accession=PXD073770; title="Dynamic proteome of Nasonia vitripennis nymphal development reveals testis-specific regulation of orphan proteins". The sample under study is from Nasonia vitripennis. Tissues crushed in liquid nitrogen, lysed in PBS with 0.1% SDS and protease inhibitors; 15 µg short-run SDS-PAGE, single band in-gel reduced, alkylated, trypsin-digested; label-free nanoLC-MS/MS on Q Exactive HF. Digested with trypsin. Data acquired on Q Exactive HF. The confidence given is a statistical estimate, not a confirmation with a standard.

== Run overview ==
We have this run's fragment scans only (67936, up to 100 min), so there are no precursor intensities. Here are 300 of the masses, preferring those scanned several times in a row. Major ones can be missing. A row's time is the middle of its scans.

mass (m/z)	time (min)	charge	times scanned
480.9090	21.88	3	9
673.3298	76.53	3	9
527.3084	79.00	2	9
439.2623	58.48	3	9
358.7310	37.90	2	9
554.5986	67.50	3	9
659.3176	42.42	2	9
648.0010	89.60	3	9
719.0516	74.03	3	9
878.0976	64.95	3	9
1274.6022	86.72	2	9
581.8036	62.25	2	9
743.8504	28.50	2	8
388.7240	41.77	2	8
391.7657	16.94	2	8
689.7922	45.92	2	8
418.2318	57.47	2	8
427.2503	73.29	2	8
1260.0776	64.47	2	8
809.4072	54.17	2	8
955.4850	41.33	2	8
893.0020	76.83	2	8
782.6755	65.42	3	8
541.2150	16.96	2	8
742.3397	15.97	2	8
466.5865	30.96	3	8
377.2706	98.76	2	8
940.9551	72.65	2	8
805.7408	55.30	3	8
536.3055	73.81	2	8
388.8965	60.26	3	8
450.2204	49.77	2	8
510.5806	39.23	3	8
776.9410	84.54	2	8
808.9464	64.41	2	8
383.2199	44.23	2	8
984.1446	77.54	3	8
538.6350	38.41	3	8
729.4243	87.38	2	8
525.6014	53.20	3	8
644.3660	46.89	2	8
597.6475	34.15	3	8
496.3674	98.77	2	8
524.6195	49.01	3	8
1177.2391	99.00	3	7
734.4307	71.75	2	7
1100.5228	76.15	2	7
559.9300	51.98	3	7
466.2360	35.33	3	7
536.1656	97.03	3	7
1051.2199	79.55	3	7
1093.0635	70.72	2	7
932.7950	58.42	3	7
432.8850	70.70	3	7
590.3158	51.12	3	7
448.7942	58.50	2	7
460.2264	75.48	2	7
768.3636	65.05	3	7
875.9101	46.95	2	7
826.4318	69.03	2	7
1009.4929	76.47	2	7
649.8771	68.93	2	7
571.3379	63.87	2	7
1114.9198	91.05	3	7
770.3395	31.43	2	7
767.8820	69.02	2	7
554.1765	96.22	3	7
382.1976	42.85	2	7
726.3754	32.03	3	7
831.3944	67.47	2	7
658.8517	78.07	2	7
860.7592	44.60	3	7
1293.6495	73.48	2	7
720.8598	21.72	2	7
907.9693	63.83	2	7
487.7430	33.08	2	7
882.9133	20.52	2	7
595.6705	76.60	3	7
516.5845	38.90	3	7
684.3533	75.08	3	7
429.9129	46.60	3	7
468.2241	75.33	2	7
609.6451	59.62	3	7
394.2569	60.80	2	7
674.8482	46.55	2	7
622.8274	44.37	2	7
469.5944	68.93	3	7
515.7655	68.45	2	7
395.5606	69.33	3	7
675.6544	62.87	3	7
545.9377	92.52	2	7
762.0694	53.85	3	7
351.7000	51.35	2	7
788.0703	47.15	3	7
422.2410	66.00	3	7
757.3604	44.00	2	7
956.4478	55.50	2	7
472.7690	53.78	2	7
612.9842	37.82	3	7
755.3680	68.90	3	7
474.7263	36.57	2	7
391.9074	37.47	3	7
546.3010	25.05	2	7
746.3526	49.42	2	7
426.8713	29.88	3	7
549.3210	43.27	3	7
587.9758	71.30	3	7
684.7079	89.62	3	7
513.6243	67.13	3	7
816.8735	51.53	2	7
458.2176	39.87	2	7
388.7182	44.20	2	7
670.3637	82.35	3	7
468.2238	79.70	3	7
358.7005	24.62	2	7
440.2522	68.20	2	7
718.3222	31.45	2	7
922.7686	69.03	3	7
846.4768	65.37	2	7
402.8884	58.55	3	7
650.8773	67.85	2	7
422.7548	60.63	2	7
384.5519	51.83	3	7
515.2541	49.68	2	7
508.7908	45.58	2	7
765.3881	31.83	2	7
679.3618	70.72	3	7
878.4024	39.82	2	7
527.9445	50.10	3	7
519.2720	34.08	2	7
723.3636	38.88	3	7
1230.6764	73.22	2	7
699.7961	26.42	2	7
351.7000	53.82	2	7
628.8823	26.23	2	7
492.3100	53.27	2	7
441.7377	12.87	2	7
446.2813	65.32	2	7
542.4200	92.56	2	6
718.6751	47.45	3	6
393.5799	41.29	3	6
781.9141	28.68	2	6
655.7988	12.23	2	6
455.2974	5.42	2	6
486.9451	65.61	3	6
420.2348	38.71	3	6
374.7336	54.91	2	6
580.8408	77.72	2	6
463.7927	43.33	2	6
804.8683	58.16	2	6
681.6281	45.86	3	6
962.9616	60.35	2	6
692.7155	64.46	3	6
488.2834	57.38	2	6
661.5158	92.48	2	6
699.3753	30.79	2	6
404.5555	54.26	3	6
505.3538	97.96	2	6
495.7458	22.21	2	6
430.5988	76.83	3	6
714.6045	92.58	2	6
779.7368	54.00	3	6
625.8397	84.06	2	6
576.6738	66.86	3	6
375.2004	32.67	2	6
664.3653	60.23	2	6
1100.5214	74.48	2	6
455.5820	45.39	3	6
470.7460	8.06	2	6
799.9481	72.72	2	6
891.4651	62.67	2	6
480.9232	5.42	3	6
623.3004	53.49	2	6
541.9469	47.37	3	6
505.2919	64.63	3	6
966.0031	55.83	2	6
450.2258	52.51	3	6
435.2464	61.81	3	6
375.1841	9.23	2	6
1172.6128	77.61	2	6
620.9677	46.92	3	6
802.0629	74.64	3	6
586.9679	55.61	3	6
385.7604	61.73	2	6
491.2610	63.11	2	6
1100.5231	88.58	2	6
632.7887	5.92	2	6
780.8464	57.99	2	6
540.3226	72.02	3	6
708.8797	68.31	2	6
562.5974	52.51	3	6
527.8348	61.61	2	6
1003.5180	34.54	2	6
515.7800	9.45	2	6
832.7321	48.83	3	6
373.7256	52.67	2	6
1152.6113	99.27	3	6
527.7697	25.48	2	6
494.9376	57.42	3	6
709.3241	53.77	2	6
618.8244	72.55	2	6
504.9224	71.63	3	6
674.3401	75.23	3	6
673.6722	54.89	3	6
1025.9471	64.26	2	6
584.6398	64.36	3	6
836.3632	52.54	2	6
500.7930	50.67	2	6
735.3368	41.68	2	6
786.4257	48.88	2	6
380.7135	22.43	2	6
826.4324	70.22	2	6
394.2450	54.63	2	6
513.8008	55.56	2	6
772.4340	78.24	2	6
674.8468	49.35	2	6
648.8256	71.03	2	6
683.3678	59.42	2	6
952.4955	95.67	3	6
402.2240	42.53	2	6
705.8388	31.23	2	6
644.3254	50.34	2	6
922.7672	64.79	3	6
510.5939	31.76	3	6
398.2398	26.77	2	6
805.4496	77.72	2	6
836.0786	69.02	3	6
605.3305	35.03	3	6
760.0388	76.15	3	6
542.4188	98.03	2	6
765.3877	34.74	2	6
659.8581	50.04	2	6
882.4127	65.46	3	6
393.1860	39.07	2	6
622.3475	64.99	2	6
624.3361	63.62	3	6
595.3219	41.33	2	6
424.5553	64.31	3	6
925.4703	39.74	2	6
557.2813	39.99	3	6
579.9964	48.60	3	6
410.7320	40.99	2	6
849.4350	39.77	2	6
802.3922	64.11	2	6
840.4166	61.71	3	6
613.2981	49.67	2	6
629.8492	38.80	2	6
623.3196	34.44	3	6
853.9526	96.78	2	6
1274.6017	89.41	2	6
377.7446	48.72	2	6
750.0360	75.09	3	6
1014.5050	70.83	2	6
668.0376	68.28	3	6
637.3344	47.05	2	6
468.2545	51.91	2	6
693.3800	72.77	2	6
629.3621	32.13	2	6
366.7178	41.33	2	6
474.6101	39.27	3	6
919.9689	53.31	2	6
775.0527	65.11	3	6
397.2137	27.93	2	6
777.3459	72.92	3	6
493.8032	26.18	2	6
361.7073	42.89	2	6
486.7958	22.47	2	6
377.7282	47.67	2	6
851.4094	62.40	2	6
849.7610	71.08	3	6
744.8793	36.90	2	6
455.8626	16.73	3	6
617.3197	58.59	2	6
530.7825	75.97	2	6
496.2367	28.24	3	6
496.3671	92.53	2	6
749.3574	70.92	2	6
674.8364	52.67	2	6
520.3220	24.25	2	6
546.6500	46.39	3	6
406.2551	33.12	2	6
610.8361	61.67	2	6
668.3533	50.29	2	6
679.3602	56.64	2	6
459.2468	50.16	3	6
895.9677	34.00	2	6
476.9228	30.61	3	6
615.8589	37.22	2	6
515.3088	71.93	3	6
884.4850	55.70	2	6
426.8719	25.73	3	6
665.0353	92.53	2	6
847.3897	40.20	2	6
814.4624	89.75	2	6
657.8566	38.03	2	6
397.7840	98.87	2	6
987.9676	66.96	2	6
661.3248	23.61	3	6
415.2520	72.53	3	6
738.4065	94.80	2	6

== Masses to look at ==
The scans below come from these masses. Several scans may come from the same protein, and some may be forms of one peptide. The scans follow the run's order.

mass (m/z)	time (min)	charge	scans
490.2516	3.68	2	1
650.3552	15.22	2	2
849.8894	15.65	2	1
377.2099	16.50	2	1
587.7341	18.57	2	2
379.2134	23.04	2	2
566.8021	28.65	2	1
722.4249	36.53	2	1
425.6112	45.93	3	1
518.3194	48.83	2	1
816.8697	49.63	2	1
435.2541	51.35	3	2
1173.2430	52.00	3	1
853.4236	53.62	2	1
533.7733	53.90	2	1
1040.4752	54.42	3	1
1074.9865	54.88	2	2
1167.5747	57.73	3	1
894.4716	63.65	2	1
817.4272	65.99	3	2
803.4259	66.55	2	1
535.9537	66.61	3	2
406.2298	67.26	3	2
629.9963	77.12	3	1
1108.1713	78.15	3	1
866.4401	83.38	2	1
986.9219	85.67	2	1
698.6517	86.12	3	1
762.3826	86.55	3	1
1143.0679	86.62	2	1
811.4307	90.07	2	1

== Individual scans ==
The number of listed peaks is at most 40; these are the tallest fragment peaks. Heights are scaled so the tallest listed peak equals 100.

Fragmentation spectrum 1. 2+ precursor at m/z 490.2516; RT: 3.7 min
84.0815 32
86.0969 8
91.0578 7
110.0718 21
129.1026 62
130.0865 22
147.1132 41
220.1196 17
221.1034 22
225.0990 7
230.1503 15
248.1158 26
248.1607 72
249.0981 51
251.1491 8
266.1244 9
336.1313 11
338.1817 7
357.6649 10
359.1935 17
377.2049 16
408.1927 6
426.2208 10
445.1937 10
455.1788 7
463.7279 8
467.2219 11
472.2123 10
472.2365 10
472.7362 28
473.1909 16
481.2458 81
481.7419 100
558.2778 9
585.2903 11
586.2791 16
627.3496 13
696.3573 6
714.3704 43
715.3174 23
Matched peaks: 147.1132 is y_1 | 248.1607 is y_2 | 377.2049 is y_3 | 627.3496 is y_5 | 714.3704 is y_6 | 426.2208 is y_7++ | 266.1244 is b_2 | 129.1026 is y_1-H2O | 130.0865 is y_1-NH3 | 230.1503 is y_2-H2O | 359.1935 is y_3-H2O | 696.3573 is y_6-H2O | 248.1158 is b_2-H2O | 249.0981 is b_2-NH3 | 336.1313 is b_3-NH3 | 472.2123 is b_4-H2O | 473.1909 is b_4-NH3 | 585.2903 is b_5-H2O | 586.2791 is b_5-NH3 | 715.3174 is b_6-NH3 | 357.6649 is b_6-H2O++ | 408.1927 is b_7-H2O++ | 481.2458 is p-H2O++ | 481.7419 is p-NH3++ | 225.0990 is int HS | 251.1491 is int HI | 338.1817 is int SHI | 467.2219 is int SHIE | 84.0815 is immonium K-NH3 | 86.0969 is immonium L/I | 110.0718 is immonium H
Putative peptide: QHSHIETK
Conf.: 99%
Protein: Glucosidase II subunit alpha (A0A7M6URH4)

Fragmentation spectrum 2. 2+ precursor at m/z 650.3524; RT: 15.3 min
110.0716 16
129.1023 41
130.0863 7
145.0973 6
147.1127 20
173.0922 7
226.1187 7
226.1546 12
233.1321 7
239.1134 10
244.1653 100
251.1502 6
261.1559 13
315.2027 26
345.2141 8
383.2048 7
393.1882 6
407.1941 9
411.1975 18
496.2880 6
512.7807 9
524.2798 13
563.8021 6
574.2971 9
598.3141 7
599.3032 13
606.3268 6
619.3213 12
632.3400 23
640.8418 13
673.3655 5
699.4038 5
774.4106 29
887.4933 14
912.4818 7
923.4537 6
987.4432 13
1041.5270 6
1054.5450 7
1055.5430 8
Matched peaks: 147.1127 is y_1 | 261.1559 is y_2 | 574.2971 is y_6 | 673.3655 is y_7 | 774.4106 is y_8 | 887.4933 is y_9 | 512.7807 is y_10++ | 173.0922 is b_2 | 411.1975 is b_4 | 524.2798 is b_5 | 129.1023 is y_1-H2O | 130.0863 is y_1-NH3 | 393.1882 is b_4-H2O | 145.0973 is a_2 | 383.2048 is a_4 | 496.2880 is a_5 | 110.0716 is immonium H
Putative peptide: TATHITVANGANK selected as M+2
Conf.: 99%
Protein: Glucosidase II subunit alpha (A0A7M6URH4)

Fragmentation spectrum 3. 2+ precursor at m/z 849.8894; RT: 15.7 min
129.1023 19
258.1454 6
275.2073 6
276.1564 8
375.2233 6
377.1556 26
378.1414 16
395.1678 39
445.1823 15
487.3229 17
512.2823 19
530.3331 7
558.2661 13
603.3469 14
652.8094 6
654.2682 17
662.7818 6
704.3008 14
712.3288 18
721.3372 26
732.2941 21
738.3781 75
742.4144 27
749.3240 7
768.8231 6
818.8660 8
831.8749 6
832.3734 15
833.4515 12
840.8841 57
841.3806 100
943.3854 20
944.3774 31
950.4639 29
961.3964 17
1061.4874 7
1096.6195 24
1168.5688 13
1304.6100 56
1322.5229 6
Matched peaks: 276.1564 is y_2 | 375.2233 is y_3 | 512.2823 is y_4 | 738.3781 is y_6 | 950.4639 is y_8 | 1304.6100 is y_11 | 652.8094 is y_11++ | 721.3372 is y_12++ | 395.1678 is b_3 | 749.3240 is b_6 | 961.3964 is b_8 | 662.7818 is b_11++ | 129.1023 is y_1-H2O | 258.1454 is y_2-H2O | 1061.4874 is y_9-NH3 | 377.1556 is b_3-H2O | 378.1414 is b_3-NH3 | 732.2941 is b_6-NH3 | 943.3854 is b_8-H2O | 944.3774 is b_8-NH3 | 654.2682 is b_11-NH3++ | 840.8841 is p-H2O++ | 841.3806 is p-NH3++
Putative peptide: QEHPEQPDPEHVEK
Conf.: 99%
Protein: Glucosidase II subunit alpha (A0A7M6URH4)

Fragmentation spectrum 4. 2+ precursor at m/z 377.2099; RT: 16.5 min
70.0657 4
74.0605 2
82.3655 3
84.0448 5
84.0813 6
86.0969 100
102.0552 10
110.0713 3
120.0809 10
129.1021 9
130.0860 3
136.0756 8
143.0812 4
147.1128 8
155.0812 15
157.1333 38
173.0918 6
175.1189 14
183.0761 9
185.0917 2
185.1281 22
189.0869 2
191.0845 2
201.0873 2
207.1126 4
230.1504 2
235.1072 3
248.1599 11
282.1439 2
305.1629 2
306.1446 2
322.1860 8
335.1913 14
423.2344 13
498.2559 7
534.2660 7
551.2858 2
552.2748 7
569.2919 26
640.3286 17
Matched peaks: 147.1128 is y_1 | 248.1599 is y_2 | 335.1913 is y_3 | 498.2559 is y_4 | 569.2919 is y_5 | 640.3286 is y_6 | 185.1281 is b_2 | 129.1021 is y_1-H2O | 130.0860 is y_1-NH3 | 230.1504 is y_2-H2O | 551.2858 is y_5-H2O | 157.1333 is a_2 | 143.0812 is int AA | 189.0869 is int ST | 207.1126 is int AY-CO | 235.1072 is int AY | 306.1446 is int AAY | 74.0605 is immonium T | 84.0813 is immonium K-NH3 | 86.0969 is immonium L/I | 136.0756 is immonium Y
Putative peptide: LAAYSTK
Conf.: 99%
Protein: Glucosidase II subunit alpha (A0A7M6URH4)

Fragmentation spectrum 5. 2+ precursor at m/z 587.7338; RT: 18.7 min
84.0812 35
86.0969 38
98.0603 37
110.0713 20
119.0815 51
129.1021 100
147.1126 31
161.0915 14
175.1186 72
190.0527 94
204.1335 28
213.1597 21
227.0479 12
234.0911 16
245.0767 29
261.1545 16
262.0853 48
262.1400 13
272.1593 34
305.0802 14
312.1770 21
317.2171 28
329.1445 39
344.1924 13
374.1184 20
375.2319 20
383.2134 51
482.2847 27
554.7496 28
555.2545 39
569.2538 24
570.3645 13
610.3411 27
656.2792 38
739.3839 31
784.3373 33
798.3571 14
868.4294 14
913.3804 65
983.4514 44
Matched peaks: 175.1186 is y_1 | 569.2538 is y_4 | 656.2792 is y_5 | 784.3373 is y_6 | 913.3804 is y_7 | 262.0853 is b_2 | 234.0911 is a_2
Putative peptide: TC[+57.0215]EQSSFC[+57.0215]R
Conf.: 99%
Protein: Glucosidase II subunit alpha (A0A7M6URH4)

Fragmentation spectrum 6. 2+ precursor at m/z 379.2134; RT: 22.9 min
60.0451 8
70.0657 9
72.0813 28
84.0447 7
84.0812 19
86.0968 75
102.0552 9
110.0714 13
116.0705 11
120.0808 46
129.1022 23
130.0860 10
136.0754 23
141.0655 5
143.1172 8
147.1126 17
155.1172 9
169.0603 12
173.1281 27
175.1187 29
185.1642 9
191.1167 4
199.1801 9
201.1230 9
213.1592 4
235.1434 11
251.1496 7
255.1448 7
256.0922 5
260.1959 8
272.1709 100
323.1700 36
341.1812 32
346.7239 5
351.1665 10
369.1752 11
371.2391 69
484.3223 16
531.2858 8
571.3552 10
Matched peaks: 175.1187 is y_1 | 272.1709 is y_2 | 371.2391 is y_3 | 484.3223 is y_4 | 571.3552 is y_5 | 255.1448 is y_2-NH3 | 169.0603 is b_2-H2O | 256.0922 is b_3-H2O | 369.1752 is b_4-H2O | 102.0552 is a_1 | 173.1281 is int SI-CO | 185.1642 is int IV-CO | 201.1230 is int SI | 213.1592 is int IV | 60.0451 is immonium S | 70.0657 is immonium P | 72.0813 is immonium V | 84.0447 is immonium E-H2O | 86.0968 is immonium L/I
Putative peptide: EGSIVPR
Conf.: 99%
Protein: Glucosidase II subunit alpha (A0A7M6URH4)

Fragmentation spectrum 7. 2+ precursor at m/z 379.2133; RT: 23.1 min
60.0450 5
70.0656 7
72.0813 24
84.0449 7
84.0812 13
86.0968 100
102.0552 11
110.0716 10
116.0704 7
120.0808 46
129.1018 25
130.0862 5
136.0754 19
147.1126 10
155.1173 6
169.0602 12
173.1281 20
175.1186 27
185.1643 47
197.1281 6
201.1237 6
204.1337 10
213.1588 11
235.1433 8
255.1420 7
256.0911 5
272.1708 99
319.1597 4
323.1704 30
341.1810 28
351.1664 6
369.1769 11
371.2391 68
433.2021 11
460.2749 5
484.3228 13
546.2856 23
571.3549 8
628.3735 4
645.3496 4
The same precursor as scan 6 and at about the same time. Recurring here: that scan's y_1, y_2, y_3, y_4 and y_5.
Matched peaks: 175.1186 is y_1 | 272.1708 is y_2 | 371.2391 is y_3 | 484.3228 is y_4 | 571.3549 is y_5 | 628.3735 is y_6 | 255.1420 is y_2-NH3 | 169.0602 is b_2-H2O | 256.0911 is b_3-H2O | 369.1769 is b_4-H2O | 102.0552 is a_1 | 173.1281 is int SI-CO | 185.1643 is int IV-CO | 197.1281 is int VP | 201.1237 is int SI | 213.1588 is int IV | 60.0450 is immonium S | 70.0656 is immonium P | 72.0813 is immonium V | 84.0449 is immonium E-H2O | 86.0968 is immonium L/I
Putative peptide: EGSIVPR
Conf.: 99%
Protein: Glucosidase II subunit alpha (A0A7M6URH4)

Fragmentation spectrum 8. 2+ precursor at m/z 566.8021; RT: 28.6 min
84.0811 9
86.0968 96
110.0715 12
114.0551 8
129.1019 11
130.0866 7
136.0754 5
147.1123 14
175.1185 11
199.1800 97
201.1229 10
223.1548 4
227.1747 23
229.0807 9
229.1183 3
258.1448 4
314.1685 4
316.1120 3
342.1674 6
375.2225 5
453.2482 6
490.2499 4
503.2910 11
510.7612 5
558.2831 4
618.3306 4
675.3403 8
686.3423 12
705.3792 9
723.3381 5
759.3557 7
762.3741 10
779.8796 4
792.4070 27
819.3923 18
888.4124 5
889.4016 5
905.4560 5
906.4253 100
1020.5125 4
Matched peaks: 175.1185 is y_1 | 503.2910 is y_4 | 675.3403 is y_6 | 762.3741 is y_7 | 819.3923 is y_8 | 906.4253 is y_9 | 227.1747 is b_2 | 888.4124 is y_9-H2O | 889.4016 is y_9-NH3 | 199.1800 is a_2 | 558.2831 is p-NH3++ | 201.1229 is int IS | 258.1448 is int ISG | 86.0968 is immonium L/I
Putative peptide: LISGSGDNTLR
Conf.: 99%
Protein: Eukaryotic translation initiation factor 3 subunit I (A0A7M7T8S0)

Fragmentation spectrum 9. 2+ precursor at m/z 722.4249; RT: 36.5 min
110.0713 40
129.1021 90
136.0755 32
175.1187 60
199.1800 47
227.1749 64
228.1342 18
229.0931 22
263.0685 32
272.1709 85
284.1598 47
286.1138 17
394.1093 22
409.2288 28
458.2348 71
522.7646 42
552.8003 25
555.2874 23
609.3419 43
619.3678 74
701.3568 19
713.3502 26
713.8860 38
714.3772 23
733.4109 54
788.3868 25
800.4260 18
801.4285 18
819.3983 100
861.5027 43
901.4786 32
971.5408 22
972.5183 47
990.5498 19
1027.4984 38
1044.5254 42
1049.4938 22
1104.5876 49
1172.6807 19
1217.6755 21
Matched peaks: 175.1187 is y_1 | 272.1709 is y_2 | 409.2288 is y_3 | 619.3678 is y_5 | 733.4109 is y_6 | 861.5027 is y_7 | 990.5498 is y_8 | 1104.5876 is y_9 | 552.8003 is y_9++ | 1217.6755 is y_10 | 609.3419 is y_10++ | 227.1749 is b_2 | 1172.6807 is b_10 | 199.1800 is a_2 | 228.1342 is int IN | 110.0713 is immonium H
Putative peptide: LLINEKNPLHPR
Conf.: 99%
Protein: Glucosidase II subunit alpha (A0A7M6URH4)

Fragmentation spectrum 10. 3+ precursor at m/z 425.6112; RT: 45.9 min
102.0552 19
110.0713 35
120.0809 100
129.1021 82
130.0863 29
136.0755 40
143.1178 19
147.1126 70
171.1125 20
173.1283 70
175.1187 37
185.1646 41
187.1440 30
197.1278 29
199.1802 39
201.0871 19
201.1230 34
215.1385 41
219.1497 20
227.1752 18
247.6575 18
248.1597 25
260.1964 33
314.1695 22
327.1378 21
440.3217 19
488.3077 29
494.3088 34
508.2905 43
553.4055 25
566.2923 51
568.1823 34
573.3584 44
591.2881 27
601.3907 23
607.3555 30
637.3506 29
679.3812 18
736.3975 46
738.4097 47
Matched peaks: 147.1126 is y_1 | 260.1964 is y_2 | 494.3088 is y_4 | 247.6575 is y_4++ | 440.3217 is b_4 | 553.4055 is b_5 | 129.1021 is y_1-H2O | 130.0863 is y_1-NH3 | 110.0713 is immonium H
Putative peptide: KLVVIIDPHIK
Conf.: 99%
Protein: Glucosidase II subunit alpha (A0A7M6URH4)

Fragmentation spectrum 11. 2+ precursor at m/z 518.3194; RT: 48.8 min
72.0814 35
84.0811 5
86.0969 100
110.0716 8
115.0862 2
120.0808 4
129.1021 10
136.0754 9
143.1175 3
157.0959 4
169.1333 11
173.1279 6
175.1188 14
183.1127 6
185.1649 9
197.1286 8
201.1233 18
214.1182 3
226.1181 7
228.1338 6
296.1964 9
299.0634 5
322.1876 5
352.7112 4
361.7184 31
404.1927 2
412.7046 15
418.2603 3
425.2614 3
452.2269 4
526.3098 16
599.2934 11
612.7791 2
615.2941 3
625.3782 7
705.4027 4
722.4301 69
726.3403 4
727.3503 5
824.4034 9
Matched peaks: 175.1188 is y_1 | 425.2614 is y_3 | 526.3098 is y_4 | 625.3782 is y_5 | 722.4301 is y_6 | 361.7184 is y_6++ | 418.2603 is y_7++ | 201.1233 is b_2 | 705.4027 is y_6-NH3 | 352.7112 is y_6-H2O++ | 183.1127 is b_2-H2O | 296.1964 is b_3-H2O | 173.1279 is a_2 | 169.1333 is int PV-CO | 197.1286 is int PV | 72.0814 is immonium V | 86.0969 is immonium L/I | 110.0716 is immonium H
Putative peptide: LSIPVTLHR
Conf.: 99%
Protein: Glucosidase II subunit alpha (A0A7M6URH4)
Probable second peptide in the scan: LVPQFYGGR, charge 2, m/z 518.78; its peaks: 452.2269 is y_4 | 599.2934 is y_5 | 727.3503 is y_6 | 824.4034 is y_7

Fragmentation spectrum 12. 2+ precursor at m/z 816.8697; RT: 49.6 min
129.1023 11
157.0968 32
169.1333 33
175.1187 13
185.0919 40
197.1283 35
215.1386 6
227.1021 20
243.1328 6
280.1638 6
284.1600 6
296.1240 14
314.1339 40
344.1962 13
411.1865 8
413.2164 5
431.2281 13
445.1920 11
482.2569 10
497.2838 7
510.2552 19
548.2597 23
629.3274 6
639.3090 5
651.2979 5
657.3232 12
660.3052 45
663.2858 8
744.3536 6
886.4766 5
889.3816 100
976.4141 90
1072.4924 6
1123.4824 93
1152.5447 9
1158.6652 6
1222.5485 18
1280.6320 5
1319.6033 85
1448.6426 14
Matched peaks: 175.1187 is y_1 | 548.2597 is y_4 | 663.2858 is y_5 | 889.3816 is y_7 | 445.1920 is y_7++ | 976.4141 is y_8 | 1123.4824 is y_9 | 1222.5485 is y_10 | 1319.6033 is y_11 | 660.3052 is y_11++ | 1448.6426 is y_12 | 185.0919 is b_2 | 314.1339 is b_3 | 411.1865 is b_4 | 510.2552 is b_5 | 657.3232 is b_6 | 744.3536 is b_7 | 651.2979 is y_11-H2O++ | 296.1240 is b_3-H2O | 639.3090 is b_6-H2O | 157.0968 is a_2 | 482.2569 is a_5 | 629.3274 is a_6 | 169.1333 is int PV-CO | 197.1283 is int PV | 227.1021 is int PE | 344.1962 is int PVF | 431.2281 is int PVFS
Putative peptide: SPEPVFSPEDNVC[+57.0215]R
Conf.: 99%
Protein: Eukaryotic translation initiation factor 3 subunit I (A0A7M7T8S0)

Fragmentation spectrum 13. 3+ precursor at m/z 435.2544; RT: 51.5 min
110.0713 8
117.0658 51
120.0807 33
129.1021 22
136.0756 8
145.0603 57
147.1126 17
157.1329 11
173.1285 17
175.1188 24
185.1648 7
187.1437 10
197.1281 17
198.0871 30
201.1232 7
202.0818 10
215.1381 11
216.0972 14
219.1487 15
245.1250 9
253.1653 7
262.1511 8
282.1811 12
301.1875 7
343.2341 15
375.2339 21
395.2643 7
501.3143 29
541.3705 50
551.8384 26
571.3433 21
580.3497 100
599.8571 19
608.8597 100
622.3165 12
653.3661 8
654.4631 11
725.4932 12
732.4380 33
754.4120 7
Matched peaks: 175.1188 is y_1 | 262.1511 is y_2 | 375.2339 is y_3 | 732.4380 is y_6 | 501.3143 is y_8++ | 551.8384 is y_9++ | 580.3497 is y_10++ | 608.8597 is y_11++ | 145.0603 is b_2 | 202.0818 is b_3 | 245.1250 is y_2-NH3 | 571.3433 is y_10-H2O++ | 599.8571 is y_11-H2O++ | 117.0658 is a_2 | 173.1285 is int LS-CO | 187.1437 is int TL-CO | 197.1281 is int TL-H2O | 198.0871 is int GGT-H2O | 201.1232 is int LS | 215.1381 is int TL | 216.0972 is int GGT | 120.0807 is immonium F
Putative peptide: SGGTLRPFILSR
Conf.: 99%
Protein: Glucosidase II subunit alpha (A0A7M6URH4)

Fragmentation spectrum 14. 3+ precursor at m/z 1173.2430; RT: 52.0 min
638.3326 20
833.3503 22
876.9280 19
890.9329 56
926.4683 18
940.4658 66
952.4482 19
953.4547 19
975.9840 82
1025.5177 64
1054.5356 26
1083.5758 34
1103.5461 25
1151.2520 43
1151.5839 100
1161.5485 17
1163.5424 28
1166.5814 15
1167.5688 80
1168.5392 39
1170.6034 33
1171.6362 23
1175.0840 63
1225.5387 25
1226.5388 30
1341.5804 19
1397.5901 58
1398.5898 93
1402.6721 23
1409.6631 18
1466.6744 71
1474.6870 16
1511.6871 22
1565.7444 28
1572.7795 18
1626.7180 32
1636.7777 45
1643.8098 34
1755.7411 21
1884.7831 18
Matched peaks: 638.3326 is y_6 | 1409.6631 is y_14 | 1466.6744 is y_15 | 1565.7444 is y_16 | 1636.7777 is y_17 | 1083.5758 is b_10 | 1170.6034 is b_11 | 1643.8098 is b_15 | 890.9329 is b_16++ | 940.4658 is b_17++ | 975.9840 is b_18++ | 1025.5177 is b_19++ | 1175.0840 is b_23++ | 1402.6721 is y_15-CH4SO | 1572.7795 is y_17-CH4SO
Putative peptide: TERPINSATISPNFDHVAVGGGQPAM[+15.9949]DVTTTSTK selected as M+2
Conf.: 90%
Protein: Eukaryotic translation initiation factor 3 subunit I (A0A7M7T8S0)

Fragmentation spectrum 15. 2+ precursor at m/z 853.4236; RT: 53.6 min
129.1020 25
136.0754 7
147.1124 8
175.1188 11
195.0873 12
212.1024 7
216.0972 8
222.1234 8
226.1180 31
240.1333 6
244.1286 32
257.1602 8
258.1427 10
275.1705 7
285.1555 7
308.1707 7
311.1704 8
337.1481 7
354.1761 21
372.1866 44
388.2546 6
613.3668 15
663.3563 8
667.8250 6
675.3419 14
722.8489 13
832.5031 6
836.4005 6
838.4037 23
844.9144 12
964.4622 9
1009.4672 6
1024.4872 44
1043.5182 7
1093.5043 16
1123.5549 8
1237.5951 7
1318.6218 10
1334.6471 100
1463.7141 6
Matched peaks: 175.1188 is y_1 | 675.3419 is y_6 | 838.4037 is y_7 | 1024.4872 is y_8 | 1123.5549 is y_9 | 1237.5951 is y_10 | 1334.6471 is y_11 | 667.8250 is y_11++ | 244.1286 is b_2 | 372.1866 is b_3 | 722.8489 is y_12-H2O++ | 226.1180 is b_2-H2O | 354.1761 is b_3-H2O | 212.1024 is int PN | 257.1602 is int KQ | 285.1555 is int LNG | 311.1704 is int PNV | 136.0754 is immonium Y
Putative peptide: DKQPNVWYSLNGER
Conf.: 90%
Protein: Eukaryotic translation initiation factor 3 subunit I (A0A7M7T8S0)

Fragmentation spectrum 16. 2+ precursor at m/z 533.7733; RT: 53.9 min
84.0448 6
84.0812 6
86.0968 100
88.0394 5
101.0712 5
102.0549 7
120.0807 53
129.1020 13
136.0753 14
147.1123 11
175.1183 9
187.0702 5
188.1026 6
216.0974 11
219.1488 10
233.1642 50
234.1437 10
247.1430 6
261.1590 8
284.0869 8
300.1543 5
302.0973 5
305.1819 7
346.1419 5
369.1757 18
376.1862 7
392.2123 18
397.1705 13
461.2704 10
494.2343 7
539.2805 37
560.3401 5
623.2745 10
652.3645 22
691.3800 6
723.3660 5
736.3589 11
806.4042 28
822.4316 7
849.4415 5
Matched peaks: 147.1123 is y_1 | 234.1437 is y_2 | 305.1819 is y_3 | 392.2123 is y_4 | 539.2805 is y_5 | 652.3645 is y_6 | 187.0702 is b_2 | 302.0973 is b_3 | 129.1020 is y_1-H2O | 284.0869 is b_3-H2O | 397.1705 is b_4-H2O | 102.0549 is a_1 | 233.1642 is int LF-CO | 261.1590 is int LF | 84.0448 is immonium E-H2O | 84.0812 is immonium K-NH3 | 86.0968 is immonium L/I | 88.0394 is immonium D | 120.0807 is immonium F
Putative peptide: EGDLLFSASK
Conf.: 99%
Protein: Eukaryotic translation initiation factor 3 subunit I (A0A7M7T8S0)

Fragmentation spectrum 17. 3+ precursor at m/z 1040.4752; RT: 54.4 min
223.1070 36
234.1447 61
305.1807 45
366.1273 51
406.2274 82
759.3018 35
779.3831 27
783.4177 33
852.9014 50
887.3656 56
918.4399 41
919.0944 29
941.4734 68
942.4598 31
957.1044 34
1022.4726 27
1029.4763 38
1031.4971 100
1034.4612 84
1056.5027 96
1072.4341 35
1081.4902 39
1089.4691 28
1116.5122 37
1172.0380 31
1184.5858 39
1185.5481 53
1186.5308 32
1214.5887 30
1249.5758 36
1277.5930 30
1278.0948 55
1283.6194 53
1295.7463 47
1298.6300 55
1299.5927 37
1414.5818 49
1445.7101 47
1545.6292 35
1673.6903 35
Matched peaks: 234.1447 is y_2 | 305.1807 is y_3 | 406.2274 is y_4 | 783.4177 is y_7 | 941.4734 is y_9 | 1056.5027 is y_10 | 1184.5858 is y_11 | 1298.6300 is y_12 | 1445.7101 is y_13 | 852.9014 is y_15++ | 1116.5122 is y_20++ | 1277.5930 is y_23++ | 366.1273 is b_3 | 759.3018 is b_7 | 887.3656 is b_8 | 1072.4341 is b_10 | 1185.5481 is b_11 | 1299.5927 is b_12 | 1414.5818 is b_13 | 1545.6292 is b_14 | 1673.6903 is b_15 | 1089.4691 is b_19++ | 1172.0380 is y_21-NH3++ | 223.1070 is a_2 | 1034.4612 is p-NH3+++ | 1278.0948 is y_23++ isotope
Putative peptide: SYDAQGHQGQINDMQFNKDGTMFVTASK selected as M+1
Conf.: 99%
Protein: Eukaryotic translation initiation factor 3 subunit I (A0A7M7T8S0)

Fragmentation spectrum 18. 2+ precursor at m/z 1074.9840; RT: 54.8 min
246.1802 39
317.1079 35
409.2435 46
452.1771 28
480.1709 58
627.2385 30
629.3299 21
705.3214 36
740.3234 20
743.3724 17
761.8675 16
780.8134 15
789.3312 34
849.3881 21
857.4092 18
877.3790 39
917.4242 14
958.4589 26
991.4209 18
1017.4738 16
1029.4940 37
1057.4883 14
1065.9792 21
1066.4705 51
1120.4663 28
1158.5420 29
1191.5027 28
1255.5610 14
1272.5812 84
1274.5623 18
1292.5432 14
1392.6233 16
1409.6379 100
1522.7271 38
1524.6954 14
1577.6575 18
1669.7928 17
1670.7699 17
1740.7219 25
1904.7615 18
Matched peaks: 246.1802 is y_2 | 409.2435 is y_3 | 629.3299 is y_5 | 743.3724 is y_6 | 857.4092 is y_7 | 958.4589 is y_8 | 1029.4940 is y_9 | 1158.5420 is y_10 | 1272.5812 is y_11 | 1409.6379 is y_12 | 705.3214 is y_12++ | 1522.7271 is y_13 | 761.8675 is y_13++ | 1669.7928 is y_14 | 1017.4738 is y_17++ | 317.1079 is b_3 | 480.1709 is b_4 | 627.2385 is b_5 | 740.3234 is b_6 | 877.3790 is b_7 | 991.4209 is b_8 | 1120.4663 is b_9 | 1191.5027 is b_10 | 1292.5432 is b_11 | 1577.6575 is b_14 | 789.3312 is b_14++ | 1740.7219 is b_15 | 1255.5610 is y_11-NH3 | 1392.6233 is y_12-NH3 | 780.8134 is b_14-NH3++ | 452.1771 is a_4 | 849.3881 is a_7 | 1065.9792 is p-H2O++ | 1066.4705 is p-NH3++
Putative peptide: DSNYFLHNEATNNGYYVK
Conf.: 99%
Protein: Glucosidase II subunit alpha (A0A7M6URH4)

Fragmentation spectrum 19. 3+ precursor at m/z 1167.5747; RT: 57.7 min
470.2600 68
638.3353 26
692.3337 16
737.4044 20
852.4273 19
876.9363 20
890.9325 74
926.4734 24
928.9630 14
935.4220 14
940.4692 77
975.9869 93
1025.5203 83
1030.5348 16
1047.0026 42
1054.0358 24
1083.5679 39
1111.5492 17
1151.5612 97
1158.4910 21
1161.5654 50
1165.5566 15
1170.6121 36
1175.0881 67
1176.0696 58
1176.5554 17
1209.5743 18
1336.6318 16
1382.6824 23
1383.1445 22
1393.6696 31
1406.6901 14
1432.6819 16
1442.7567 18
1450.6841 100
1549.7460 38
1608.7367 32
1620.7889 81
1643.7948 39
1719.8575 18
Matched peaks: 638.3353 is y_6 | 737.4044 is y_7 | 852.4273 is y_8 | 1151.5612 is y_11 | 1336.6318 is y_13 | 1393.6696 is y_14 | 1450.6841 is y_15 | 1549.7460 is y_16 | 1620.7889 is y_17 | 1719.8575 is y_18 | 928.9630 is y_19++ | 1165.5566 is y_23++ | 1170.6121 is b_11 | 1643.7948 is b_15 | 890.9325 is b_16++ | 940.4692 is b_17++ | 975.9869 is b_18++ | 1025.5203 is b_19++ | 1054.0358 is b_20++ | 1175.0881 is b_23++ | 1432.6819 is y_15-H2O | 1161.5654 is p-NH3+++
Putative peptide: TERPINSATISPNFDHVAVGGGQPAMDVTTTSTK selected as M+1
Conf.: 90%
Protein: Eukaryotic translation initiation factor 3 subunit I (A0A7M7T8S0)

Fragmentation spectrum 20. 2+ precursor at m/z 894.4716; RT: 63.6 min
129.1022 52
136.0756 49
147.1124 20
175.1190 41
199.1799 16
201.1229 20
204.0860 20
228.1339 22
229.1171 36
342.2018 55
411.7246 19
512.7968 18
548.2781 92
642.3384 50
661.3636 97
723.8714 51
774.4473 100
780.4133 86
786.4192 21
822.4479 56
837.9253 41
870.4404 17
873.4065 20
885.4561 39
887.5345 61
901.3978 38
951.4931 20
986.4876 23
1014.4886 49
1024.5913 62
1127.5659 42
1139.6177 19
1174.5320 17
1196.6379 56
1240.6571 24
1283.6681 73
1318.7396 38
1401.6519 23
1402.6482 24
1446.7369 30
Matched peaks: 175.1190 is y_1 | 548.2781 is y_5 | 661.3636 is y_6 | 774.4473 is y_7 | 887.5345 is y_8 | 1024.5913 is y_9 | 512.7968 is y_9++ | 1139.6177 is y_10 | 1196.6379 is y_11 | 1283.6681 is y_12 | 642.3384 is y_12++ | 1446.7369 is y_13 | 723.8714 is y_13++ | 780.4133 is y_14++ | 837.9253 is y_15++ | 229.1171 is b_2 | 342.2018 is b_3 | 901.3978 is b_8 | 1014.4886 is b_9 | 1127.5659 is b_10 | 1240.6571 is b_11 | 201.1229 is a_2 | 873.4065 is a_8 | 986.4876 is a_9 | 885.4561 is p-H2O++ | 136.0756 is immonium Y
Putative peptide: IDLYSGDHLIISTNAR
Conf.: 99%
Protein: Glucosidase II subunit alpha (A0A7M6URH4)

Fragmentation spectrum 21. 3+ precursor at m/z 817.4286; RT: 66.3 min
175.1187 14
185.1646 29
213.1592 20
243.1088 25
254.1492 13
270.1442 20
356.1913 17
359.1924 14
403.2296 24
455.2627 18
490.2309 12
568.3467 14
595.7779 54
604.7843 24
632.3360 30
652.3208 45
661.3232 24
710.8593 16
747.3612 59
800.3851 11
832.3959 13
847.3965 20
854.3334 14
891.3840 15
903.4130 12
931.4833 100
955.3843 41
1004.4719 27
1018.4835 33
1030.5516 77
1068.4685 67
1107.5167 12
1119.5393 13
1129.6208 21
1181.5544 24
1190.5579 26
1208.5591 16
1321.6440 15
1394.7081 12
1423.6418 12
Matched peaks: 403.2296 is y_4 | 632.3360 is y_6 | 747.3612 is y_7 | 931.4833 is y_9 | 1030.5516 is y_10 | 1129.6208 is y_11 | 359.1924 is b_4 | 490.2309 is b_5 | 847.3965 is b_8 | 1107.5167 is b_10 | 1208.5591 is b_11 | 604.7843 is b_11++ | 1321.6440 is b_12 | 661.3232 is b_12++ | 710.8593 is b_13++ | 800.3851 is y_8-H2O | 270.1442 is b_3-H2O | 1190.5579 is b_11-H2O | 595.7779 is b_11-H2O++ | 652.3208 is b_12-H2O++
Putative peptide: STVAMKNDPYTLVVIADTQGQAK
Conf.: 99%
Protein: Glucosidase II subunit alpha (A0A7M6URH4)
Probable second peptide in the scan: VINQILTEMDGM[+15.9949]GAK, charge 2, m/z 818.40; its peaks: 213.1592 is b_2 | 455.2627 is b_4 | 568.3467 is b_5 | 854.3334 is y_8 | 955.3843 is y_9 | 1068.4685 is y_10 | 1181.5544 is y_11

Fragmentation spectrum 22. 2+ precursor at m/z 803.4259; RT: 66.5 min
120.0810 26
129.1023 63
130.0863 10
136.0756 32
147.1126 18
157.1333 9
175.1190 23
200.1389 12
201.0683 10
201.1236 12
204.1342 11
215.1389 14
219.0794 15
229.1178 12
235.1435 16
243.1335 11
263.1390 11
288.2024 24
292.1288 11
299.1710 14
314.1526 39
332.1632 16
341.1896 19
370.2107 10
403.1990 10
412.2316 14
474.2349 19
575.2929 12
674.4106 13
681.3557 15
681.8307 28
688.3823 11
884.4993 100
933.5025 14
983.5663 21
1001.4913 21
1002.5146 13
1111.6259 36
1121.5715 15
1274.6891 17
Matched peaks: 147.1126 is y_1 | 204.1342 is y_2 | 341.1896 is y_3 | 412.2316 is y_4 | 575.2929 is y_5 | 688.3823 is y_6 | 884.4993 is y_8 | 983.5663 is y_9 | 1111.6259 is y_11 | 1274.6891 is y_12 | 219.0794 is b_2 | 332.1632 is b_3 | 129.1023 is y_1-H2O | 130.0863 is y_1-NH3 | 201.0683 is b_2-H2O | 314.1526 is b_3-H2O | 201.1236 is int SL | 292.1288 is int YGA | 136.0756 is immonium Y
Putative peptide: MSLYGAVPVLYAHGK
Conf.: 99%
Protein: Glucosidase II subunit alpha (A0A7M6URH4)

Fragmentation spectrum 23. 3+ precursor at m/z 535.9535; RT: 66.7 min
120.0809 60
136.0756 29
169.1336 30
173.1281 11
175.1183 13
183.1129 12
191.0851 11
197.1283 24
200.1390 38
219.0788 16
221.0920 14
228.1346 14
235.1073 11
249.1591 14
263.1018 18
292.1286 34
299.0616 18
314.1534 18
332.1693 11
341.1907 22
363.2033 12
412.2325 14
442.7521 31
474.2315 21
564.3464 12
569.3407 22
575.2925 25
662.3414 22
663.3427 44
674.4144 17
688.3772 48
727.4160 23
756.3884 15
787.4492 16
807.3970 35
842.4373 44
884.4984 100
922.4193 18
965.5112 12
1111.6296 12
Same neutral mass as scan 22, at another charge and at about the same time. The peaks in common include that scan's b_2, b_3, y_3, y_4, y_5, y_6, y_8 and y_11.
Matched peaks: 341.1907 is y_3 | 412.2325 is y_4 | 575.2925 is y_5 | 688.3772 is y_6 | 787.4492 is y_7 | 884.4984 is y_8 | 442.7521 is y_8++ | 1111.6296 is y_11 | 219.0788 is b_2 | 332.1693 is b_3 | 314.1534 is b_3-H2O | 191.0851 is a_2 | 228.1346 is int GAV | 292.1286 is int YGA | 136.0756 is immonium Y
Putative peptide: MSLYGAVPVLYAHGK
Conf.: 99%
Protein: Glucosidase II subunit alpha (A0A7M6URH4)

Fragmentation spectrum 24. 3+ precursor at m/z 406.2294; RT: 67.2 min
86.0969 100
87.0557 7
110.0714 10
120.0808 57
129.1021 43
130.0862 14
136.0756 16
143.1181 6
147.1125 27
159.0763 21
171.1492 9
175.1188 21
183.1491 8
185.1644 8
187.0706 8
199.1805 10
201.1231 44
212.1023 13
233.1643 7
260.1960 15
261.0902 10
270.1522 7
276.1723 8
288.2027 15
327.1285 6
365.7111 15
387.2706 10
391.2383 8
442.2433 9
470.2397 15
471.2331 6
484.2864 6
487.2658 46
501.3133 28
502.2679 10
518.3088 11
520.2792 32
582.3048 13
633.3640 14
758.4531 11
Matched peaks: 147.1125 is y_1 | 260.1960 is y_2 | 391.2383 is y_3 | 520.2792 is y_4 | 633.3640 is y_5 | 365.7111 is y_6++ | 276.1723 is b_2 | 487.2658 is b_4 | 129.1021 is y_1-H2O | 130.0862 is y_1-NH3 | 502.2679 is y_4-H2O | 470.2397 is b_4-NH3 | 212.1023 is int PN | 261.0902 is int EM | 86.0969 is immonium L/I | 87.0557 is immonium N | 120.0808 is immonium F
Putative peptide: KFPNPLEMIK
Conf.: 99%
Protein: Glucosidase II subunit alpha (A0A7M6URH4)

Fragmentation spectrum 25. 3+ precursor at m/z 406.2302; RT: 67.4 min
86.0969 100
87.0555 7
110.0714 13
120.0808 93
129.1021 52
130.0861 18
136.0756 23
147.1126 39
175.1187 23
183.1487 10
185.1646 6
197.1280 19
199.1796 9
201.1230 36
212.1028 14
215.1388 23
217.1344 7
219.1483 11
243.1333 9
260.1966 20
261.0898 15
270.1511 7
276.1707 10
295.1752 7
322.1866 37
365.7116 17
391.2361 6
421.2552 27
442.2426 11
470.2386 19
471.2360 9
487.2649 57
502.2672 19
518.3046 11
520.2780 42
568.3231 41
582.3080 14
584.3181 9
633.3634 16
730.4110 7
The same precursor as scan 24 and at about the same time. The peaks in common include that scan's b_2, b_4, y_1, y_2, y_3, y_4, y_5 and y_6++.
Matched peaks: 147.1126 is y_1 | 260.1966 is y_2 | 391.2361 is y_3 | 520.2780 is y_4 | 633.3634 is y_5 | 730.4110 is y_6 | 365.7116 is y_6++ | 276.1707 is b_2 | 487.2649 is b_4 | 584.3181 is b_5 | 129.1021 is y_1-H2O | 130.0861 is y_1-NH3 | 502.2672 is y_4-H2O | 470.2386 is b_4-NH3 | 212.1028 is int PN | 215.1388 is int LE-CO | 243.1333 is int LE | 261.0898 is int EM | 86.0969 is immonium L/I | 87.0555 is immonium N | 120.0808 is immonium F
Putative peptide: KFPNPLEMIK
Conf.: 99%
Protein: Glucosidase II subunit alpha (A0A7M6URH4)

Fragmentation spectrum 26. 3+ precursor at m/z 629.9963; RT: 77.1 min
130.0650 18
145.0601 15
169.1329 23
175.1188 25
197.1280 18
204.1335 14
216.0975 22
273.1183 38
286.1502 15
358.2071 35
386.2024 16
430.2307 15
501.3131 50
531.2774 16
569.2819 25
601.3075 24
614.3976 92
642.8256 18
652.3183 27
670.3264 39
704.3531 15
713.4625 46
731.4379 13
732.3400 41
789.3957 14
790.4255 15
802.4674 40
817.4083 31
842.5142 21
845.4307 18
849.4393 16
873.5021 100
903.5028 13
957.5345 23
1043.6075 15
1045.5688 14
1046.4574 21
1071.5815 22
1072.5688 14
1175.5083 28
Matched peaks: 175.1188 is y_1 | 501.3131 is y_4 | 614.3976 is y_5 | 713.4625 is y_6 | 842.5142 is y_7 | 957.5345 is y_8 | 1071.5815 is y_9 | 286.1502 is b_2 | 569.2819 is b_4 | 670.3264 is b_5 | 1046.4574 is b_8 | 1175.5083 is b_9 | 601.3075 is y_10-NH3++ | 652.3183 is b_5-H2O
Putative peptide: REPWTFNDEVINIVR
Conf.: 99%
Protein: Glucosidase II subunit alpha (A0A7M6URH4)

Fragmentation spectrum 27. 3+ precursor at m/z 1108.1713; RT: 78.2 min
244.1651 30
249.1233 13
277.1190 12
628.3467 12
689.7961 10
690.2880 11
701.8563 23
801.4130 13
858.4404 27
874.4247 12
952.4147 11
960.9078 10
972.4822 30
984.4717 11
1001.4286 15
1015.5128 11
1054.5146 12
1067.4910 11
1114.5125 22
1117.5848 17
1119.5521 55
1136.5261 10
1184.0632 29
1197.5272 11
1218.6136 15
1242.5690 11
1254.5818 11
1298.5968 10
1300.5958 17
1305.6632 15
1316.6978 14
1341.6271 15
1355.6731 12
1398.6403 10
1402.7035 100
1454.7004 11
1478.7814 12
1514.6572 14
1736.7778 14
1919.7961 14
Matched peaks: 244.1651 is y_2 | 801.4130 is y_7 | 858.4404 is y_8 | 972.4822 is y_9 | 1119.5521 is y_10 | 1218.6136 is y_11 | 1305.6632 is y_12 | 1402.7035 is y_13 | 701.8563 is y_13++ | 277.1190 is b_2 | 1001.4286 is b_9 | 1114.5125 is b_10 | 1300.5958 is b_11 | 1919.7961 is b_16 | 1514.6572 is y_27-NH3++ | 249.1233 is a_2
Putative peptide: FEGTTNDVHIWNDM[+15.9949]NEPSVFNGPEVTMPK selected as M+1
Conf.: 85%
Protein: Glucosidase II subunit alpha (A0A7M6URH4)

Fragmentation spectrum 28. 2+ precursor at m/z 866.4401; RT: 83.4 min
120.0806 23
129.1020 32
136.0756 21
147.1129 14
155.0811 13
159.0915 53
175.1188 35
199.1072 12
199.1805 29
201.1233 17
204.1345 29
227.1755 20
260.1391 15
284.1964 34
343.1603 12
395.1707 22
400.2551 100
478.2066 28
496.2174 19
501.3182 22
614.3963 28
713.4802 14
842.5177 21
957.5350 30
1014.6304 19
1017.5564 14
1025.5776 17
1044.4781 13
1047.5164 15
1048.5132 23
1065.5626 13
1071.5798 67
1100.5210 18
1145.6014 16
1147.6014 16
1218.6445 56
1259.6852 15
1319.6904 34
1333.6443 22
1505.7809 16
Relative to scan 26, this peptide measures about 156.10 Da lighter. Recurring here: that scan's y_1, y_4, y_5, y_7, y_8 and y_9.
Matched peaks: 175.1188 is y_1 | 501.3182 is y_4 | 614.3963 is y_5 | 713.4802 is y_6 | 842.5177 is y_7 | 957.5350 is y_8 | 1071.5798 is y_9 | 1218.6445 is y_10 | 1319.6904 is y_11 | 1505.7809 is y_12 | 395.1707 is b_3-H2O | 496.2174 is b_4-H2O | 199.1072 is a_2 | 120.0806 is immonium F | 159.0915 is immonium W
Putative peptide: EPWTFNDEVINIVR
Conf.: 99%
Protein: Glucosidase II subunit alpha (A0A7M6URH4)

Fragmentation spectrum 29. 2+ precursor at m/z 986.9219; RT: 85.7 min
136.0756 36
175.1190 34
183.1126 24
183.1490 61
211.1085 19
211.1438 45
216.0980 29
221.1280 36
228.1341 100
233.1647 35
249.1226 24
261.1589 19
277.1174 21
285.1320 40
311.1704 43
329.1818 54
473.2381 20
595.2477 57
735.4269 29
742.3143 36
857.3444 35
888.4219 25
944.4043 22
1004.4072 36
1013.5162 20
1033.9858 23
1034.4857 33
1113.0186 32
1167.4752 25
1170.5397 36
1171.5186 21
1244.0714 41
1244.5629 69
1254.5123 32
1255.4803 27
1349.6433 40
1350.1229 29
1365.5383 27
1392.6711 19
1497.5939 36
Matched peaks: 595.2477 is y_4 | 742.3143 is y_5 | 857.3444 is y_6 | 1004.4072 is y_7 | 1167.4752 is y_8 | 1254.5123 is y_9 | 1497.5939 is y_11 | 228.1341 is b_2 | 329.1818 is b_3 | 1365.5383 is y_10-NH3 | 211.1085 is b_2-NH3 | 311.1704 is b_3-H2O | 136.0756 is immonium Y
Putative peptide: INTFDQSYFDFHFEY
Conf.: 99%
Protein: Eukaryotic translation initiation factor 3 subunit I (A0A7M7T8S0)

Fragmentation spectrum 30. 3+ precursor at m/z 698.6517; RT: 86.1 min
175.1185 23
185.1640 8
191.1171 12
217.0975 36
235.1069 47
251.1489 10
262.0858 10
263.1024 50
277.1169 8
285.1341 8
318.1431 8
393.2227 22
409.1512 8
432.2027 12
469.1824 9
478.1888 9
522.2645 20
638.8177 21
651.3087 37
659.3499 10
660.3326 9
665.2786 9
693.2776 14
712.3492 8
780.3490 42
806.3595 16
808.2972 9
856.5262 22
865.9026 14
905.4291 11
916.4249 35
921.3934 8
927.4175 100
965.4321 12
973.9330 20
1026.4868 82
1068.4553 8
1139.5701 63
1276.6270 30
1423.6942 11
Matched peaks: 175.1185 is y_1 | 393.2227 is y_3 | 522.2645 is y_4 | 651.3087 is y_5 | 780.3490 is y_6 | 927.4175 is y_7 | 1026.4868 is y_8 | 1139.5701 is y_9 | 1276.6270 is y_10 | 638.8177 is y_10++ | 1423.6942 is y_11 | 712.3492 is y_11++ | 865.9026 is y_13++ | 916.4249 is y_14++ | 973.9330 is y_15++ | 263.1024 is b_2 | 478.1888 is b_7++ | 1068.4553 is b_8 | 965.4321 is y_15-NH3++ | 469.1824 is b_7-H2O++ | 235.1069 is a_2 | 251.1489 is int HL | 262.0858 is int TC[+57.0215] | 277.1169 is int FE | 285.1341 is int FH | 409.1512 is int TC[+57.0215]F | 432.2027 is int FFH
Putative peptide: FDTC[+57.0215]FFHLVFEEEFAR
Conf.: 99%
Protein: Eukaryotic translation initiation factor 3 subunit I (A0A7M7T8S0)

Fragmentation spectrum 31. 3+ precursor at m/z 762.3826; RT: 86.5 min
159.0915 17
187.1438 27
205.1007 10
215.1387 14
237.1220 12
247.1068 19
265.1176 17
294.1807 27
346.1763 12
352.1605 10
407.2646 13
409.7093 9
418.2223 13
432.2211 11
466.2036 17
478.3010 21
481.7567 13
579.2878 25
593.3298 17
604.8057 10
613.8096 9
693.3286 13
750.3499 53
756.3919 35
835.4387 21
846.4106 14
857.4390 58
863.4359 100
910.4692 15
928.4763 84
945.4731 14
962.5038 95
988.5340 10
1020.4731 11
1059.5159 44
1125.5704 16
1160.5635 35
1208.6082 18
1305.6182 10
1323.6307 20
Matched peaks: 294.1807 is y_2 | 407.2646 is y_3 | 478.3010 is y_4 | 593.3298 is y_5 | 756.3919 is y_6 | 857.4390 is y_7 | 928.4763 is y_8 | 1059.5159 is y_9 | 1160.5635 is y_10 | 1323.6307 is y_11 | 910.4692 is y_16++ | 352.1605 is b_3 | 466.2036 is b_4 | 579.2878 is b_5 | 693.3286 is b_6 | 750.3499 is b_7 | 863.4359 is b_8 | 432.2211 is b_8++ | 962.5038 is b_9 | 481.7567 is b_9++ | 1125.5704 is b_10 | 613.8096 is b_11++ | 1305.6182 is y_11-H2O | 846.4106 is b_8-NH3 | 945.4731 is b_9-NH3 | 1208.6082 is b_11-H2O | 604.8057 is b_11-H2O++ | 835.4387 is a_8 | 237.1220 is int YT-CO | 247.1068 is int YT-H2O | 265.1176 is int YT
Putative peptide: DVHNINGLVYTMATYDALFK
Conf.: 99%
Protein: Glucosidase II subunit alpha (A0A7M6URH4)

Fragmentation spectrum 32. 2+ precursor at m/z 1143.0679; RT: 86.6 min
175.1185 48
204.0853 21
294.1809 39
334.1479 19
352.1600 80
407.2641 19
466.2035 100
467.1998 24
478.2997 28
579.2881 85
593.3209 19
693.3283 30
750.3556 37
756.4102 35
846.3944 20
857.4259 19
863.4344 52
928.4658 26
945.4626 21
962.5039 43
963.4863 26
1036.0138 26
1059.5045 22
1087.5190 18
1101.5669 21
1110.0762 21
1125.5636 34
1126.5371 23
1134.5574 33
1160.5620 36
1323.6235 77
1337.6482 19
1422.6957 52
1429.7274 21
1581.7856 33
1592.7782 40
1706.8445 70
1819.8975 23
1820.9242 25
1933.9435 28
Same neutral mass as scan 31, in a different charge state and at about the same time. Shared peaks include that scan's y_3, y_4, y_5, y_7, y_8, y_9, y_10 and y_11.
Matched peaks: 294.1809 is y_2 | 407.2641 is y_3 | 478.2997 is y_4 | 593.3209 is y_5 | 857.4259 is y_7 | 928.4658 is y_8 | 1059.5045 is y_9 | 1160.5620 is y_10 | 1323.6235 is y_11 | 1422.6957 is y_12 | 1592.7782 is y_14 | 1706.8445 is y_15 | 1819.8975 is y_16 | 1933.9435 is y_17 | 1036.0138 is y_18++ | 352.1600 is b_3 | 466.2035 is b_4 | 579.2881 is b_5 | 693.3283 is b_6 | 750.3556 is b_7 | 863.4344 is b_8 | 962.5039 is b_9 | 1125.5636 is b_10 | 334.1479 is b_3-H2O | 846.3944 is b_8-NH3 | 945.4626 is b_9-NH3 | 1134.5574 is p-NH3++
Putative peptide: DVHNINGLVYTMATYDALFK
Conf.: 99%
Protein: Glucosidase II subunit alpha (A0A7M6URH4)

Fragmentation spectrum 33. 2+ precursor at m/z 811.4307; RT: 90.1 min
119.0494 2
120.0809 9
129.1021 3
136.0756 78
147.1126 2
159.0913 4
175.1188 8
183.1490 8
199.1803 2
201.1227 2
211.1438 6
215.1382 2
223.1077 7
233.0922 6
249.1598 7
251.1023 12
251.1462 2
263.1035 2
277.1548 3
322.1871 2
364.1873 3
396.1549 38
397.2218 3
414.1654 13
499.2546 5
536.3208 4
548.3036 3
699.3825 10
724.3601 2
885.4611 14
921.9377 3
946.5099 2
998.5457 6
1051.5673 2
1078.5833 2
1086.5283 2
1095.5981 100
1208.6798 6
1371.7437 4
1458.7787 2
Matched peaks: 175.1188 is y_1 | 322.1871 is y_2 | 536.3208 is y_4 | 699.3825 is y_5 | 885.4611 is y_6 | 998.5457 is y_7 | 1095.5981 is y_8 | 548.3036 is y_8++ | 1208.6798 is y_9 | 1371.7437 is y_10 | 1458.7787 is y_11 | 251.1023 is b_2 | 414.1654 is b_3 | 1086.5283 is b_8 | 233.0922 is b_2-H2O | 396.1549 is b_3-H2O | 223.1077 is a_2 | 183.1490 is int LP-CO | 211.1438 is int LP | 215.1382 is int TL | 249.1598 is int YL-CO | 277.1548 is int YL | 364.1873 is int SYL | 397.2218 is int PLW | 120.0809 is immonium F | 136.0756 is immonium Y | 159.0913 is immonium W
Putative peptide: YSYLPLWYTLFR
Conf.: 90%
Protein: Glucosidase II subunit alpha (A0A7M6URH4)

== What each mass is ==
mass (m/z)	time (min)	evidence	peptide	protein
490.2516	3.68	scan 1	QHSHIETK	Glucosidase II subunit alpha (A0A7M6URH4)
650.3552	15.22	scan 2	TATHITVANGANK selected as M+2	Glucosidase II subunit alpha (A0A7M6URH4)
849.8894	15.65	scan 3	QEHPEQPDPEHVEK	Glucosidase II subunit alpha (A0A7M6URH4)
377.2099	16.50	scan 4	LAAYSTK	Glucosidase II subunit alpha (A0A7M6URH4)
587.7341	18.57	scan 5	TC[+57.0215]EQSSFC[+57.0215]R	Glucosidase II subunit alpha (A0A7M6URH4)
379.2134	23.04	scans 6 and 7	EGSIVPR	Glucosidase II subunit alpha (A0A7M6URH4)
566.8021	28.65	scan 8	LISGSGDNTLR	Eukaryotic translation initiation factor 3 subunit I (A0A7M7T8S0)
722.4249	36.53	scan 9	LLINEKNPLHPR	Glucosidase II subunit alpha (A0A7M6URH4)
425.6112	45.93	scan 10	KLVVIIDPHIK	Glucosidase II subunit alpha (A0A7M6URH4)
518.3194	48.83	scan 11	LSIPVTLHR	Glucosidase II subunit alpha (A0A7M6URH4)
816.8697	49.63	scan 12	SPEPVFSPEDNVC[+57.0215]R	Eukaryotic translation initiation factor 3 subunit I (A0A7M7T8S0)
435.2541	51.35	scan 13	SGGTLRPFILSR	Glucosidase II subunit alpha (A0A7M6URH4)
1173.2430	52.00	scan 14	TERPINSATISPNFDHVAVGGGQPAM[+15.9949]DVTTTSTK selected as M+2	Eukaryotic translation initiation factor 3 subunit I (A0A7M7T8S0)
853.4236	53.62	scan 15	DKQPNVWYSLNGER	Eukaryotic translation initiation factor 3 subunit I (A0A7M7T8S0)
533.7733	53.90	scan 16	EGDLLFSASK	Eukaryotic translation initiation factor 3 subunit I (A0A7M7T8S0)
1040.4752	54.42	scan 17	SYDAQGHQGQINDMQFNKDGTMFVTASK selected as M+1	Eukaryotic translation initiation factor 3 subunit I (A0A7M7T8S0)
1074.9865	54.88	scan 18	DSNYFLHNEATNNGYYVK	Glucosidase II subunit alpha (A0A7M6URH4)
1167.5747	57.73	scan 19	TERPINSATISPNFDHVAVGGGQPAMDVTTTSTK selected as M+1	Eukaryotic translation initiation factor 3 subunit I (A0A7M7T8S0)
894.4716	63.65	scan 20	IDLYSGDHLIISTNAR	Glucosidase II subunit alpha (A0A7M6URH4)
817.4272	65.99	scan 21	STVAMKNDPYTLVVIADTQGQAK	Glucosidase II subunit alpha (A0A7M6URH4)
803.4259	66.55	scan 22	MSLYGAVPVLYAHGK	Glucosidase II subunit alpha (A0A7M6URH4)
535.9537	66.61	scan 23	MSLYGAVPVLYAHGK	Glucosidase II subunit alpha (A0A7M6URH4)
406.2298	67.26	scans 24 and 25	KFPNPLEMIK	Glucosidase II subunit alpha (A0A7M6URH4)
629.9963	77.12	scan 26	REPWTFNDEVINIVR	Glucosidase II subunit alpha (A0A7M6URH4)
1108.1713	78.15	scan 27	FEGTTNDVHIWNDM[+15.9949]NEPSVFNGPEVTMPK selected as M+1	Glucosidase II subunit alpha (A0A7M6URH4)
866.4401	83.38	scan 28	EPWTFNDEVINIVR	Glucosidase II subunit alpha (A0A7M6URH4)
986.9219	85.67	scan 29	INTFDQSYFDFHFEY	Eukaryotic translation initiation factor 3 subunit I (A0A7M7T8S0)
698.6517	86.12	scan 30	FDTC[+57.0215]FFHLVFEEEFAR	Eukaryotic translation initiation factor 3 subunit I (A0A7M7T8S0)
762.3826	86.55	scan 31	DVHNINGLVYTMATYDALFK	Glucosidase II subunit alpha (A0A7M6URH4)
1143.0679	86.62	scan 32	DVHNINGLVYTMATYDALFK	Glucosidase II subunit alpha (A0A7M6URH4)
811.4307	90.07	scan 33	YSYLPLWYTLFR	Glucosidase II subunit alpha (A0A7M6URH4)

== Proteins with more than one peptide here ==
- Scans 1, 2, 3, 4, 5, 6, 7, 9, 10, 11, 13, 18, 20, 21, 22, 23, 24, 25, 26, 27, 28, 31, 32 and 33: 20 peptides of Glucosidase II subunit alpha (A0A7M6URH4). These scans cover residues 28-36, 89-100, 122-134, 144-159, 175-188, 276-290, 427-436, 444-454, 456-473, 512-540, 552-571, 573-584, 657-664, 666-680, 687-698, 774-782, 789-795, 802-824 and 862-868 of its 928 residues.
- Scans 8, 12, 14, 15, 16, 17, 19, 29 and 30: 8 peptides of Eukaryotic translation initiation factor 3 subunit I (A0A7M7T8S0). These scans cover residues 21-44, 67-77, 129-142, 182-209, 229-262, 266-281 and 312-326 of its 326 residues.